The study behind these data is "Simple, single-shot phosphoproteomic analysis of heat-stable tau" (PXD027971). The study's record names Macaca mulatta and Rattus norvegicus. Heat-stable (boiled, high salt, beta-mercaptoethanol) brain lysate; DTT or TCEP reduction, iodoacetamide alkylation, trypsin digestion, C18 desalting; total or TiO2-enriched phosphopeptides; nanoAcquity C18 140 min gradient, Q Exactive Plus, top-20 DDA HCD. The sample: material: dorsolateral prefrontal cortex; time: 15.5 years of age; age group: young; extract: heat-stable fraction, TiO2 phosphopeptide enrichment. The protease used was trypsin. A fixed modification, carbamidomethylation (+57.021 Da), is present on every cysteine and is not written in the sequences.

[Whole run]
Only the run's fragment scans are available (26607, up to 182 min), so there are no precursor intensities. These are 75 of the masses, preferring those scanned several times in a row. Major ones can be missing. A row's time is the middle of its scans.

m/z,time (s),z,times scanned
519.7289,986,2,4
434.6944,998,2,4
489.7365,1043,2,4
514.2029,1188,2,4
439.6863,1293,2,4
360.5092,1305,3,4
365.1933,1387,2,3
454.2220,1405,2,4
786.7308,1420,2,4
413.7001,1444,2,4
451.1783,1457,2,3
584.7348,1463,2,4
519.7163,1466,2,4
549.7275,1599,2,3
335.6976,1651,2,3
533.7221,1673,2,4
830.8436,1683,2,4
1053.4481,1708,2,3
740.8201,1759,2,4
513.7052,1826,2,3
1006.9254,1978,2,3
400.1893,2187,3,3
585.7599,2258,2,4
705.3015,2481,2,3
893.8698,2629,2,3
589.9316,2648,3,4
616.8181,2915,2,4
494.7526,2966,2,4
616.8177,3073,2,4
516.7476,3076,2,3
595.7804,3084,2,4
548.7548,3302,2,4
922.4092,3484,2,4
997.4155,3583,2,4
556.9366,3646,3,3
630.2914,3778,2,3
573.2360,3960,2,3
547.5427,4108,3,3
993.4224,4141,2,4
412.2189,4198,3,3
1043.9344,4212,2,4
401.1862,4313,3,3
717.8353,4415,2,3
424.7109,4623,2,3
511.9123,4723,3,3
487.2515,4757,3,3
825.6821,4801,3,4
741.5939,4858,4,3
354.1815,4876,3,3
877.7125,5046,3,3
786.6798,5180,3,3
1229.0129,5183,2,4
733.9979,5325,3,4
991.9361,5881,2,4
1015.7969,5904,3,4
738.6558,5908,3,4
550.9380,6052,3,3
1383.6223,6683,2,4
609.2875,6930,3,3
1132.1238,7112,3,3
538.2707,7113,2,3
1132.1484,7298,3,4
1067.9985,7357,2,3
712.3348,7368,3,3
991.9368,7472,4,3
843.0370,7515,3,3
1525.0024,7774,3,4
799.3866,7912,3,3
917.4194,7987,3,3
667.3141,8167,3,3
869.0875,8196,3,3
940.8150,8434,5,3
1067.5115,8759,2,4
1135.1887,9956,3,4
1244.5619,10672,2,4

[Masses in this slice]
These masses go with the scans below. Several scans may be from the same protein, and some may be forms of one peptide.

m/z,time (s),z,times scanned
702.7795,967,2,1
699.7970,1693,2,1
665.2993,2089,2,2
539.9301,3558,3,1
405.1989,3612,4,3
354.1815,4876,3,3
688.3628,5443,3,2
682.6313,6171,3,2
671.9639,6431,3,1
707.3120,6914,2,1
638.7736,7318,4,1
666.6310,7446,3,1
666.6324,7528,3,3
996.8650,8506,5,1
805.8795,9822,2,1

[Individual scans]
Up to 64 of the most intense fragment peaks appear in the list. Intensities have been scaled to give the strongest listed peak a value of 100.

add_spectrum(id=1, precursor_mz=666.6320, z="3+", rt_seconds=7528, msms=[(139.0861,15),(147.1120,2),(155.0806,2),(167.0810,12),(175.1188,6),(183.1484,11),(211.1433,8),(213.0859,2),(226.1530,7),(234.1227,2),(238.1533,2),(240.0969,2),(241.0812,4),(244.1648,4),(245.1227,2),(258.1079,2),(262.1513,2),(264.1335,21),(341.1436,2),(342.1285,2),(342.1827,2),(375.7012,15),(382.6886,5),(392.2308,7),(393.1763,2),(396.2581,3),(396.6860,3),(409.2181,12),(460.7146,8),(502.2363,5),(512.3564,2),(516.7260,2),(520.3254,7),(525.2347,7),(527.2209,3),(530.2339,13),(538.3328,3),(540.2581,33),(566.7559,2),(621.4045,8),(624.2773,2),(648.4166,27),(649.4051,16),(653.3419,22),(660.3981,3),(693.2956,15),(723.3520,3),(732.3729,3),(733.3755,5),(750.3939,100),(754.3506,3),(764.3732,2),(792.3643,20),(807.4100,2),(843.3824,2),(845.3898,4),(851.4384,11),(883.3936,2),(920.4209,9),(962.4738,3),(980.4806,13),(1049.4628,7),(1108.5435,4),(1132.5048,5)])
Assignment: S[Phospho]PPEHYVQETPLMFSR (prob. 99%)
Protein: Adenomatous polyposis coli protein (EGK_16751, G7MVJ3)
Ions assigned:
167.0810	b2-H3PO4
175.1188	y1
183.1484	internal PL-CO
211.1433	internal PL
240.0969	internal QE-H2O
245.1227	y2-NH3
258.1079	internal QE
262.1513	y2
264.1335	b3-H3PO4
342.1827	internal PLM
375.7012	y6++
393.1763	b4-H3PO4
396.6860	b7-H3PO4++
409.2181	y3
460.7146	b8-H3PO4++
525.2347	b9-H3PO4++
527.2209	internal PEHY
530.2339	b5-H3PO4
540.2581	y4
624.2773	internal PPEHY
653.3419	y5
693.2956	b6-H3PO4
750.3939	y6
754.3506	internal PEHYVQ
792.3643	b7-H3PO4
851.4384	y7
920.4209	b8-H3PO4
962.4738	y8-H2O
980.4806	y8
1049.4628	b9-H3PO4
1108.5435	y9

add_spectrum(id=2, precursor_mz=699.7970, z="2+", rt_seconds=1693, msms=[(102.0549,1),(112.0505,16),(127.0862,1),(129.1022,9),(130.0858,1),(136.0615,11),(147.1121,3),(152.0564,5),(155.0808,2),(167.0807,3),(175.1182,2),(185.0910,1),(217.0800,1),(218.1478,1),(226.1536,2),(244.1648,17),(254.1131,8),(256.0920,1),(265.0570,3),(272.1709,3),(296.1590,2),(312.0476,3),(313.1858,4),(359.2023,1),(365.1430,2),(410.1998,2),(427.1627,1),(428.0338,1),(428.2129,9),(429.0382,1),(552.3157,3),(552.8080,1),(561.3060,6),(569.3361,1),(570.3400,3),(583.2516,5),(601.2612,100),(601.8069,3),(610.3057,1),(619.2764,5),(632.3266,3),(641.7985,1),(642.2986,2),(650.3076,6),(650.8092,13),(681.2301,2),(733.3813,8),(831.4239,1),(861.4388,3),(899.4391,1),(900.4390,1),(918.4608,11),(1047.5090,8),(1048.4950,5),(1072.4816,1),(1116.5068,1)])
Assignment: S[Phospho]PSEGQTATTSPR (prob. 85%); SPS[Phospho]EGQTATTSPR (prob. 10%)
Same sequence; the site is what is uncertain.
Protein: Adenomatous polyposis coli protein (EGK_16751, G7MVJ3)
Ions assigned, assuming the first:
102.0549	imm E
167.0807	b2-H3PO4
175.1182	y1
254.1131	b3-H3PO4
265.0570	b2
272.1709	y2
359.2023	y3
650.8092	parent-H3PO4++
733.3813	y7
861.4388	y8
918.4608	y9
1047.5090	y10

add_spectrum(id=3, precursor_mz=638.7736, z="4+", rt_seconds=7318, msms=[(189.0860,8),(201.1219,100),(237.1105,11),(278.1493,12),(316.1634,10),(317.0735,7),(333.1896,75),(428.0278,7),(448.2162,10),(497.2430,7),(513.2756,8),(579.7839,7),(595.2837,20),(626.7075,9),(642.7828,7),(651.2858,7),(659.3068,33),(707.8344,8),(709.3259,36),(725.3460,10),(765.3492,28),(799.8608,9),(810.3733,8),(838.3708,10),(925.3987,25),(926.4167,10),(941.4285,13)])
Assignment: DIQRPDSEHGLS[Phospho]PDSENFDWK (prob. 98%)
Protein: Adenomatous polyposis coli protein (EGK_16751, G7MVJ3)
Ions assigned:
201.1219	a2
316.1634	y2-NH3
333.1896	y2
448.2162	y3
497.2430	internal QRPD
513.2756	b4
595.2837	y4
659.3068	b12-H3PO4++
707.8344	b13-H3PO4++
709.3259	y5
725.3460	b6
765.3492	b14-H3PO4++
838.3708	y6
925.3987	y7
941.4285	b8

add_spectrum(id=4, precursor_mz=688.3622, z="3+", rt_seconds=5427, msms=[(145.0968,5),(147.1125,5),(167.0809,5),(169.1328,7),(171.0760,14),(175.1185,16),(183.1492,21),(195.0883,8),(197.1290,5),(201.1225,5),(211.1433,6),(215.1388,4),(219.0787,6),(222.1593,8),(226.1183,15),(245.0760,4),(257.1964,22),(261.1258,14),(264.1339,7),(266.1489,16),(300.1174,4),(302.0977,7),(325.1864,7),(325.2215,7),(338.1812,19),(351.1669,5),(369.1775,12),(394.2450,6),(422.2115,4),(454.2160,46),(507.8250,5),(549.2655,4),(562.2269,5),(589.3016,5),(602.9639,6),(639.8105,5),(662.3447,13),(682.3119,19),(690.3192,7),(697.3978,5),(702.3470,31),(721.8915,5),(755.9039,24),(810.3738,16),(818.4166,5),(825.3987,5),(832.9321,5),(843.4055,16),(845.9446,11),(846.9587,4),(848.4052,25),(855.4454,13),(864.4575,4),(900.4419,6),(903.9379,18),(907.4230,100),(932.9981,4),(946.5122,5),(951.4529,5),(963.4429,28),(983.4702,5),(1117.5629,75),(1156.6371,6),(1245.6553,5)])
Assignment: KKPTS[Phospho]PVKPIPQNTEYR (prob. 98%)
Protein: Adenomatous polyposis coli protein (EGK_16751, G7MVJ3)
Ions assigned:
169.1328	internal PV-CO
175.1185	y1
183.1492	internal PI-CO
197.1290	internal PV
211.1433	internal PI
226.1183	internal PQ
257.1964	b2
325.2215	internal PVK
338.1812	y2
351.1669	b6-H2O++
454.2160	y7++
562.2269	internal PTS[Phospho]PV
602.9639	y15+++
682.3119	y5
690.3192	internal PTS[Phospho]PVK
755.9039	y13-H3PO4++
810.3738	y6
818.4166	b7
903.9379	y15++
907.4230	y7
946.5122	b8
1117.5629	y9
1156.6371	b10
1245.6553	y10

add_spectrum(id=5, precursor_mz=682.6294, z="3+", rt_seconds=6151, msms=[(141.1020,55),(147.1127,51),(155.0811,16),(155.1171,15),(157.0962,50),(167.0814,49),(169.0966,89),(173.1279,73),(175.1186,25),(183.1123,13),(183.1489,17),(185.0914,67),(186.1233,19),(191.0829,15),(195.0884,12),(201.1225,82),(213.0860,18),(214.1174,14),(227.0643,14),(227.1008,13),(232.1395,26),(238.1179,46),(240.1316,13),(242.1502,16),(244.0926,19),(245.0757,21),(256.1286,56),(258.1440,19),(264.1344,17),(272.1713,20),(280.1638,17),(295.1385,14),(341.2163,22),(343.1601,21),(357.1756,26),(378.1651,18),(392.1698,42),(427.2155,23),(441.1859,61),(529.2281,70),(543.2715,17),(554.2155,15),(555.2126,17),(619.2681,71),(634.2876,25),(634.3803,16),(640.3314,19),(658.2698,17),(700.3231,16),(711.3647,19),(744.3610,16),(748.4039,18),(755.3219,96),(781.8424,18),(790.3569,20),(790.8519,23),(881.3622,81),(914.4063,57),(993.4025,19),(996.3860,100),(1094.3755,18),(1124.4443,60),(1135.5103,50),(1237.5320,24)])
Assignment: APSIENVLQDGS[Phospho]PEHCGR (prob. 99%)
Protein: E3 ubiquitin-protein ligase (EGK_12455, G7NPJ3)
Ions assigned:
141.1020	a2
157.0962	internal PS-CO
167.0814	internal PS-H2O
169.0966	b2
173.1279	internal SI-CO
175.1186	y1
183.1123	internal SI-H2O
185.0914	internal PS
186.1233	internal NV-CO
201.1225	internal SI
214.1174	internal NV
227.1008	internal PE
232.1395	y2
238.1179	b3-H2O
242.1502	internal LQ
244.0926	internal EN
256.1286	b3
341.2163	internal VLQ
343.1601	internal ENV
357.1756	internal IEN
378.1651	y6++
392.1698	y3
427.2155	internal PSIE
441.1859	y8-H3PO4++
529.2281	y4
619.2681	y11-H3PO4++
640.3314	internal PSIENV
658.2698	y5
711.3647	b7
755.3219	y6
881.3622	y8-H3PO4
996.3860	y9-H3PO4
1094.3755	y9
1124.4443	y10-H3PO4
1237.5320	y11-H3PO4

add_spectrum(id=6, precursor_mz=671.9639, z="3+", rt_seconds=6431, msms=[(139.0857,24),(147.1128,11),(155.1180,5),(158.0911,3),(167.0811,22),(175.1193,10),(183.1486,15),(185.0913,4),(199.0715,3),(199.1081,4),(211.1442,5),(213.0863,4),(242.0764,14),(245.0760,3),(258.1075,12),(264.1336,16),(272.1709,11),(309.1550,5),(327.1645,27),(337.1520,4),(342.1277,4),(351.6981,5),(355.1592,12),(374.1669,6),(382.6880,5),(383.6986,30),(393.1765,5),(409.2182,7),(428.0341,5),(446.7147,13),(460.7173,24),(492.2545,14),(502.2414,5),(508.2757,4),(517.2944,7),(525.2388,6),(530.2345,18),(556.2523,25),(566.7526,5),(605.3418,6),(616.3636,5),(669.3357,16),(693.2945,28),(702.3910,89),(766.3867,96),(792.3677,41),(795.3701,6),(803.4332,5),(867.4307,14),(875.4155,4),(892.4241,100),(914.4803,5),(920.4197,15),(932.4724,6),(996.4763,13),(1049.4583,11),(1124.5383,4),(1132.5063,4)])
Relative to scan 1, this peptide measures about 16.00 Da heavier. Shared peaks include scan 1's y1 and y3. Moved by the same mass, divided by the ion's charge: that scan's y4 to 556.2523, y5 to 669.3357, y6 to 766.3867, y6++ to 383.6986, y7 to 867.4307.
Assignment: S[Phospho]PPEHYVQETPLM[Oxidation]FSR (prob. 99%)
Protein: Adenomatous polyposis coli protein (EGK_16751, G7MVJ3)
Ions assigned:
158.0911	y1-NH3
167.0811	b2-H3PO4
175.1193	y1
183.1486	internal PL-CO
199.1081	internal TP
211.1442	internal PL
258.1075	internal QE
264.1336	b3-H3PO4
351.6981	y6-CH4SO++
383.6986	y6++
393.1765	b4-H3PO4
409.2182	y3
460.7173	b8-H3PO4++
492.2545	y4-CH4SO
525.2388	b9-H3PO4++
530.2345	b5-H3PO4
556.2523	y4
605.3418	y5-CH4SO
669.3357	y5
693.2945	b6-H3PO4
702.3910	y6-CH4SO
766.3867	y6
792.3677	b7-H3PO4
803.4332	y7-CH4SO
867.4307	y7
875.4155	y14++
920.4197	b8-H3PO4
996.4763	y8
1049.4583	b9-H3PO4
1124.5383	y9

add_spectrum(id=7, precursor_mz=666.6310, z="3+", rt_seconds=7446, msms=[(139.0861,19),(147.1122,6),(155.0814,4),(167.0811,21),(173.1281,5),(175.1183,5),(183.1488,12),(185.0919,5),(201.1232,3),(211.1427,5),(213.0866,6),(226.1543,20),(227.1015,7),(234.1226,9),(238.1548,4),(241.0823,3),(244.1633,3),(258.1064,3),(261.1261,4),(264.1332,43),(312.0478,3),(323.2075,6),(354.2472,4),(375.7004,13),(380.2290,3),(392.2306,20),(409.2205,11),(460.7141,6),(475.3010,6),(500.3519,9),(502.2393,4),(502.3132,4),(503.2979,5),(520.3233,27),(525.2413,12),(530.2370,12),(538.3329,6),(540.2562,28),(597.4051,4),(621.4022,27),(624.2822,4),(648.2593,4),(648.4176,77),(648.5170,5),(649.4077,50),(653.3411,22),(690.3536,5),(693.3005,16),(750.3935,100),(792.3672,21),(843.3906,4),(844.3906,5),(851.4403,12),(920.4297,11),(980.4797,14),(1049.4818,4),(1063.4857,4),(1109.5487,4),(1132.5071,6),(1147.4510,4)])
Same precursor as scan 1. Shared peaks include scan 1's y1, y3, y4, y5, y6, y6++, y7 and y8.
Assignment: S[Phospho]PPEHYVQETPLMFSR (prob. 99%)
Protein: Adenomatous polyposis coli protein (EGK_16751, G7MVJ3)
Ions assigned:
167.0811	b2-H3PO4
175.1183	y1
183.1488	internal PL-CO
211.1427	internal PL
227.1015	internal PE
258.1064	internal QE
264.1332	b3-H3PO4
375.7004	y6++
409.2205	y3
460.7141	b8-H3PO4++
525.2413	b9-H3PO4++
530.2370	b5-H3PO4
540.2562	y4
624.2822	b11-H3PO4++
653.3411	y5
693.3005	b6-H3PO4
750.3935	y6
792.3672	b7-H3PO4
851.4403	y7
920.4297	b8-H3PO4
980.4797	y8
1147.4510	b9

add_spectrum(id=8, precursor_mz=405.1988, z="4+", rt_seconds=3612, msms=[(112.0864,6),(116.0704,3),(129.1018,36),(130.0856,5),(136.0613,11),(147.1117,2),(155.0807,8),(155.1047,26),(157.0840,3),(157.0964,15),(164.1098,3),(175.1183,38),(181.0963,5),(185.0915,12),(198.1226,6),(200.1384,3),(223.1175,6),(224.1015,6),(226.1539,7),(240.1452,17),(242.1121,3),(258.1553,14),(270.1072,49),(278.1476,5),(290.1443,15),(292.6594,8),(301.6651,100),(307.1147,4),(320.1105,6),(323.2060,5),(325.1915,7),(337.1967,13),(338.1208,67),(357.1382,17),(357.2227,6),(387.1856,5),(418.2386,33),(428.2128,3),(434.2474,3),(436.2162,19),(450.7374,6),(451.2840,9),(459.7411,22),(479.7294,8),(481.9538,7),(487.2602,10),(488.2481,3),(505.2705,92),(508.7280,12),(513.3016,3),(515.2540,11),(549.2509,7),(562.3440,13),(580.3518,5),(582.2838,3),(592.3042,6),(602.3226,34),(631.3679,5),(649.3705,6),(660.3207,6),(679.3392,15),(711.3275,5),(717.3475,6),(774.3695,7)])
Assignment: SPSVQIDSGSSVPSDR (prob. 90%)
Protein: Testis expressed 55 (TEX55, F7HPA8)
Ions assigned:
112.0864	imm R-NH3
157.0964	a2
175.1183	y1
185.0915	b2
278.1476	y5-H2O++
290.1443	y2
717.3475	y14++

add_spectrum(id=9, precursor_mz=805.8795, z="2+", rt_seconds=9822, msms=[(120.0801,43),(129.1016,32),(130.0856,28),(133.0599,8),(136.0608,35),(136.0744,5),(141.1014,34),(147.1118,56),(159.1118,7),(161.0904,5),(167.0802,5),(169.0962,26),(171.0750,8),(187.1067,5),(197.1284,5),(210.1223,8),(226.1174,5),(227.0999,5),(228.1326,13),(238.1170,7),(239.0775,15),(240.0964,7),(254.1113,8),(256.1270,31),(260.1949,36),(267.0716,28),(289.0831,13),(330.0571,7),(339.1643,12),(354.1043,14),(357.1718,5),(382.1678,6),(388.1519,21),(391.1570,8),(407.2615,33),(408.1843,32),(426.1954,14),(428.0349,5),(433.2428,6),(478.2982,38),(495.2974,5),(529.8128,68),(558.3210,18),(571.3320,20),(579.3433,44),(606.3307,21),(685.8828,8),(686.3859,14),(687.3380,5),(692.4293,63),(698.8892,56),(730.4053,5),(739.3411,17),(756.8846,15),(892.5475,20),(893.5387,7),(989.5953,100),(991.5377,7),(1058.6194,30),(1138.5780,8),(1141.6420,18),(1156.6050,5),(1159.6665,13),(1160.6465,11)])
Assignment: S[Phospho]VSTS[Phospho]PSILTAFLK (prob. 80%); SVS[Phospho]TS[Phospho]PSILTAFLK (prob. 20%)
Same sequence; the site is what is uncertain.
Protein: GPRIN family member 3 (GPRIN3, A0A5F7ZUZ2)
Ions assigned, assuming the first:
120.0801	imm F
129.1016	y1-H2O
130.0856	y1-NH3
147.1118	y1
159.1118	internal VS-CO
169.0962	b2-H3PO4
187.1067	internal VS
239.0775	a2
256.1270	b3-H3PO4
260.1949	y2
267.0716	b2
354.1043	b3
357.1718	b4-H3PO4
407.2615	y3
433.2428	internal LTAF
478.2982	y4
495.2974	y9++
529.8128	y10-H3PO4++
579.3433	y5
692.4293	y6
756.8846	parent-H3PO4++
892.5475	y8
989.5953	y9
1058.6194	y10-H3PO4
1138.5780	y10-H2O
1156.6050	y10
1159.6665	y11-H3PO4

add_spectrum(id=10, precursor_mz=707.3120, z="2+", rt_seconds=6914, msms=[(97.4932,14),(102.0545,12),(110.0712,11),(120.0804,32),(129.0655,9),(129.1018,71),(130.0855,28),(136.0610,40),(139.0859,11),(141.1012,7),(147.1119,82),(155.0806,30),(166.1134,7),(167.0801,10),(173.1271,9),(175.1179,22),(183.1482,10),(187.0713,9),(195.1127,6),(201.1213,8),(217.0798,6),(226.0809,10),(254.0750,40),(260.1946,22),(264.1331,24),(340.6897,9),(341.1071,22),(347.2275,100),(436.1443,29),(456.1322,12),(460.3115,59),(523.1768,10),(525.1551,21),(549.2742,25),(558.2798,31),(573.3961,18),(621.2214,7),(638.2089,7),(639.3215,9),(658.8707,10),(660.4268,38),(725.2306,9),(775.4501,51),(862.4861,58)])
Assignment: [Gln->pyro-Glu]-QASS[Phospho]DSDSILSLK (prob. 80%); [Gln->pyro-Glu]-QAS[Phospho]SDSDSILSLK (prob. 15%)
Same sequence; the site is what is uncertain.
Protein: Adenomatous polyposis coli protein (EGK_16751, G7MVJ3)
Ions assigned, assuming the first:
129.1018	y1-H2O
130.0855	y1-NH3
147.1119	y1
155.0806	a2
173.1271	internal SI-CO
201.1213	internal SI
260.1946	y2
347.2275	y3
460.3115	y4
573.3961	y5
660.4268	y6
775.4501	y7
862.4861	y8

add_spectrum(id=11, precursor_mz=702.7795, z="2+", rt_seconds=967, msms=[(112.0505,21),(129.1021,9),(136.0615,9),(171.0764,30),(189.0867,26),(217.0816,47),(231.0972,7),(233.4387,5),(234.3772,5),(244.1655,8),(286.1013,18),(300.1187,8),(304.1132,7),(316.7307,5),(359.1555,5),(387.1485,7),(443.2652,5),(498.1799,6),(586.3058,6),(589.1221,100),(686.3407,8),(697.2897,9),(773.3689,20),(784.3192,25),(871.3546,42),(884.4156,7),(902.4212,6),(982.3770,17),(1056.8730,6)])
Assignment: TDSTESSGTQS[Phospho]PK (prob. 85%); TDSTESSGT[Phospho]QSPK (prob. 10%)
Same sequence; the site is what is uncertain.
Protein: Adenomatous polyposis coli protein (EGK_16751, G7MVJ3)
Ions assigned, assuming the first:
129.1021	y1-H2O
189.0867	a2
217.0816	b2
231.0972	internal TE
244.1655	y2
286.1013	b3-H2O
304.1132	b3
387.1485	b4-H2O
686.3407	y7-H3PO4
697.2897	y6
784.3192	y7
871.3546	y8
902.4212	y9-H3PO4
982.3770	y9-H2O

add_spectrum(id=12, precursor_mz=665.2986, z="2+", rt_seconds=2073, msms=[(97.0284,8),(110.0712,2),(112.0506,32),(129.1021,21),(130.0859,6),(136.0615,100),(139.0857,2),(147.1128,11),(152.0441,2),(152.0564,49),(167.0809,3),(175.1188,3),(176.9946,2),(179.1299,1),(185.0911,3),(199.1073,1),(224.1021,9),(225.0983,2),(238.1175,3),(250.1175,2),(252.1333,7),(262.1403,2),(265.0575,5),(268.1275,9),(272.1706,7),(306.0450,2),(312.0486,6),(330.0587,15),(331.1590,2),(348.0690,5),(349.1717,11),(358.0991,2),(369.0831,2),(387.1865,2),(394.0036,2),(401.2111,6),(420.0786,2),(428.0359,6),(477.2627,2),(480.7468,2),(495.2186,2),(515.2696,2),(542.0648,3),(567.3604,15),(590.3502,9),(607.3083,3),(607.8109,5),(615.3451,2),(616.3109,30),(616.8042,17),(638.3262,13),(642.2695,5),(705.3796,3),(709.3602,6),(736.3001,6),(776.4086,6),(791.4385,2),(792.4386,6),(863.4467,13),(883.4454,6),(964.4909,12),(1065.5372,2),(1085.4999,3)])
Assignment: S[Phospho]PTTSADLKSDK (prob. 99%)
Protein: Brain enriched myelin associated protein 1 (EGK_02280, G7N4H9)
Ions assigned:
129.1021	y1-H2O
130.0859	y1-NH3
147.1128	y1
167.0809	b2-H3PO4
262.1403	y2
265.0575	b2
268.1275	b3-H3PO4
331.1590	y3-H2O
349.1717	y3
387.1865	internal PTTS
477.2627	y4
590.3502	y5
616.3109	parent-H3PO4++
642.2695	b7-H3PO4
705.3796	y6
776.4086	y7
863.4467	y8
883.4454	b9-H3PO4
964.4909	y9
1065.5372	y10
1085.4999	b11-H3PO4

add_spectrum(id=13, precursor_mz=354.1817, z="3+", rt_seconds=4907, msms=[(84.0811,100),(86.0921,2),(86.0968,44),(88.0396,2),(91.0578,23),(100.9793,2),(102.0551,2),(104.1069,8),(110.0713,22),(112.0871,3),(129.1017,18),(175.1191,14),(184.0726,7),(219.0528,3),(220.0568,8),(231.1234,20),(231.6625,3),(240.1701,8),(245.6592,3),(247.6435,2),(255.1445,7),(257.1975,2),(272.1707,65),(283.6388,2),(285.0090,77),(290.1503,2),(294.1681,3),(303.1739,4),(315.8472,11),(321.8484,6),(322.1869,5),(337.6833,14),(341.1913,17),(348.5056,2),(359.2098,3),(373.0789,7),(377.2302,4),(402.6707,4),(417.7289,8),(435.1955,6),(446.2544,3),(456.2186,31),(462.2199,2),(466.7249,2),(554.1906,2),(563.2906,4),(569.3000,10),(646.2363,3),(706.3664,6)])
Assignment: KKHLDS[Phospho]PR (prob. 99%)
Protein: Brain enriched myelin associated protein 1 (EGK_02280, G7N4H9)
Ions assigned:
84.0811	imm K-NH3
86.0968	imm L/I
88.0396	imm D
110.0713	imm H
112.0871	imm R-NH3
129.1017	b2++
175.1191	y1
240.1701	b2-NH3
245.6592	b4-NH3++
255.1445	y2-NH3
257.1975	b2
272.1707	y2
303.1739	b5-NH3++
341.1913	y3-H3PO4
348.5056	parent-NH3+++
377.2302	b3-NH3
402.6707	y6++
417.7289	y7-H3PO4++
435.1955	b7-NH3++
456.2186	y4-H3PO4
466.7249	y7++
554.1906	y4
569.3000	y5-H3PO4
706.3664	y6-H3PO4

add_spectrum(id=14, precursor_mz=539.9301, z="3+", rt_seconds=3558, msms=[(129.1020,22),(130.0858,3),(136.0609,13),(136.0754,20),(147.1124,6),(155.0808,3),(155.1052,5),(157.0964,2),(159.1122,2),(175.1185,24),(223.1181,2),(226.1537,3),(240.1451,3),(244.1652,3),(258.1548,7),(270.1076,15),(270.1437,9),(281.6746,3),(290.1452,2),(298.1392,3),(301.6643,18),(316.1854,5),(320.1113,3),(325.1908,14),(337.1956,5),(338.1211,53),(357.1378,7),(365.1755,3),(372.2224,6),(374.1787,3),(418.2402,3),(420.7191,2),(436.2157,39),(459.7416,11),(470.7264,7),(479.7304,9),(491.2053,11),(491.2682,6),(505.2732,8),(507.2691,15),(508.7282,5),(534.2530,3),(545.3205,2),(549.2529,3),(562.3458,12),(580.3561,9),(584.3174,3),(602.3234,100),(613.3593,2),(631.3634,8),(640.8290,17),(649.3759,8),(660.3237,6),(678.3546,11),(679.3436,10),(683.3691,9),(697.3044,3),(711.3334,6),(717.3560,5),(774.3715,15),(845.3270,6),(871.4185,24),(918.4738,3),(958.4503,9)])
Same neutral mass as scan 8, at another charge. Shared peaks include scan 8's y1, y2 and y14++.
Assignment: SPSVQIDSGSSVPSDR (prob. 90%)
Protein: Testis expressed 55 (TEX55, F7HPA8)
Ions assigned:
157.0964	a2
175.1185	y1
290.1452	y2
365.1755	y7-H2O++
374.1787	y7++
534.2530	parent-NH3+++
660.3237	y6
717.3560	y14++
871.4185	b9
958.4503	b10

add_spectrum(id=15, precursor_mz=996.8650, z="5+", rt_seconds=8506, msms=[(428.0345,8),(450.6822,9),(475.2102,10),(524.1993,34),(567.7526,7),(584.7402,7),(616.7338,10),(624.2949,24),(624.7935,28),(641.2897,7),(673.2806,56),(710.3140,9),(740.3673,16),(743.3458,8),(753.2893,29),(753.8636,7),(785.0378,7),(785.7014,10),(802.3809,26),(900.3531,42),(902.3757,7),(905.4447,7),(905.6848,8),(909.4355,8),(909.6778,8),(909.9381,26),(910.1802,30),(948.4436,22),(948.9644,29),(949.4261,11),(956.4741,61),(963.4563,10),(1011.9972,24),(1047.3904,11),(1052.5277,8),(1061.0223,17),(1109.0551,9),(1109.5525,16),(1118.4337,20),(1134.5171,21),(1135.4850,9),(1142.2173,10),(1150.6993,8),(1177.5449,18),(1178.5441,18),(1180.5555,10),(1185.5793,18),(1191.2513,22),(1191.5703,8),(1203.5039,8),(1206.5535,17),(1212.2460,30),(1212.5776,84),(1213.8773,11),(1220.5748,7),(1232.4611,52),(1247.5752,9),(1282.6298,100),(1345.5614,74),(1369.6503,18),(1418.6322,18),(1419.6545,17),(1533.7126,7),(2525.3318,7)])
Assignment: unidentified

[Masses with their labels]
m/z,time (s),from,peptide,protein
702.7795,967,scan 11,TDSTESSGTQS[Phospho]PK (site uncertain),Adenomatous polyposis coli protein (G7MVJ3)
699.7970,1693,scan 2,S[Phospho]PSEGQTATTSPR (site uncertain),Adenomatous polyposis coli protein (G7MVJ3)
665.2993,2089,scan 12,S[Phospho]PTTSADLKSDK,Brain enriched myelin associated protein 1 (G7N4H9)
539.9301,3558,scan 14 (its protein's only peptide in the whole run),SPSVQIDSGSSVPSDR,TEX55 (rests on one peptide)
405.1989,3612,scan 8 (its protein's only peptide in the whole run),SPSVQIDSGSSVPSDR,TEX55 (rests on one peptide)
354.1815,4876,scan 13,KKHLDS[Phospho]PR,Brain enriched myelin associated protein 1 (G7N4H9)
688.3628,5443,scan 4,KKPTS[Phospho]PVKPIPQNTEYR,Adenomatous polyposis coli protein (G7MVJ3)
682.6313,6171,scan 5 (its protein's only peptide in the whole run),APSIENVLQDGS[Phospho]PEHCGR,E3 ubiquitin-protein ligase (G7NPJ3) (rests on one peptide)
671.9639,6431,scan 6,S[Phospho]PPEHYVQETPLM[Oxidation]FSR,Adenomatous polyposis coli protein (G7MVJ3)
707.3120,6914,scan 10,[Gln->pyro-Glu]-QASS[Phospho]DSDSILSLK (site uncertain),Adenomatous polyposis coli protein (G7MVJ3)
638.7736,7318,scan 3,DIQRPDSEHGLS[Phospho]PDSENFDWK,Adenomatous polyposis coli protein (G7MVJ3)
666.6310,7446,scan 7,S[Phospho]PPEHYVQETPLMFSR,Adenomatous polyposis coli protein (G7MVJ3)
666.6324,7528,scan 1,S[Phospho]PPEHYVQETPLMFSR,Adenomatous polyposis coli protein (G7MVJ3)
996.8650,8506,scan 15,no label,-
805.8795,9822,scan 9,S[Phospho]VSTS[Phospho]PSILTAFLK (site uncertain),GPRIN3

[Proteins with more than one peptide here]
- Scans 1, 2, 3, 4, 6, 7, 10 and 11: 6 peptides of Adenomatous polyposis coli protein (EGK_16751, G7MVJ3). These scans cover residues 1465-1480, 1864-1880, 2177-2197, 2222-2234, 2355-2367 and 2914-2926 of its 2937 residues.
- Scans 12 and 13: 2 peptides of Brain enriched myelin associated protein 1 (EGK_02280, G7N4H9). These scans cover residues 335-342 and 359-370 of its 614 residues.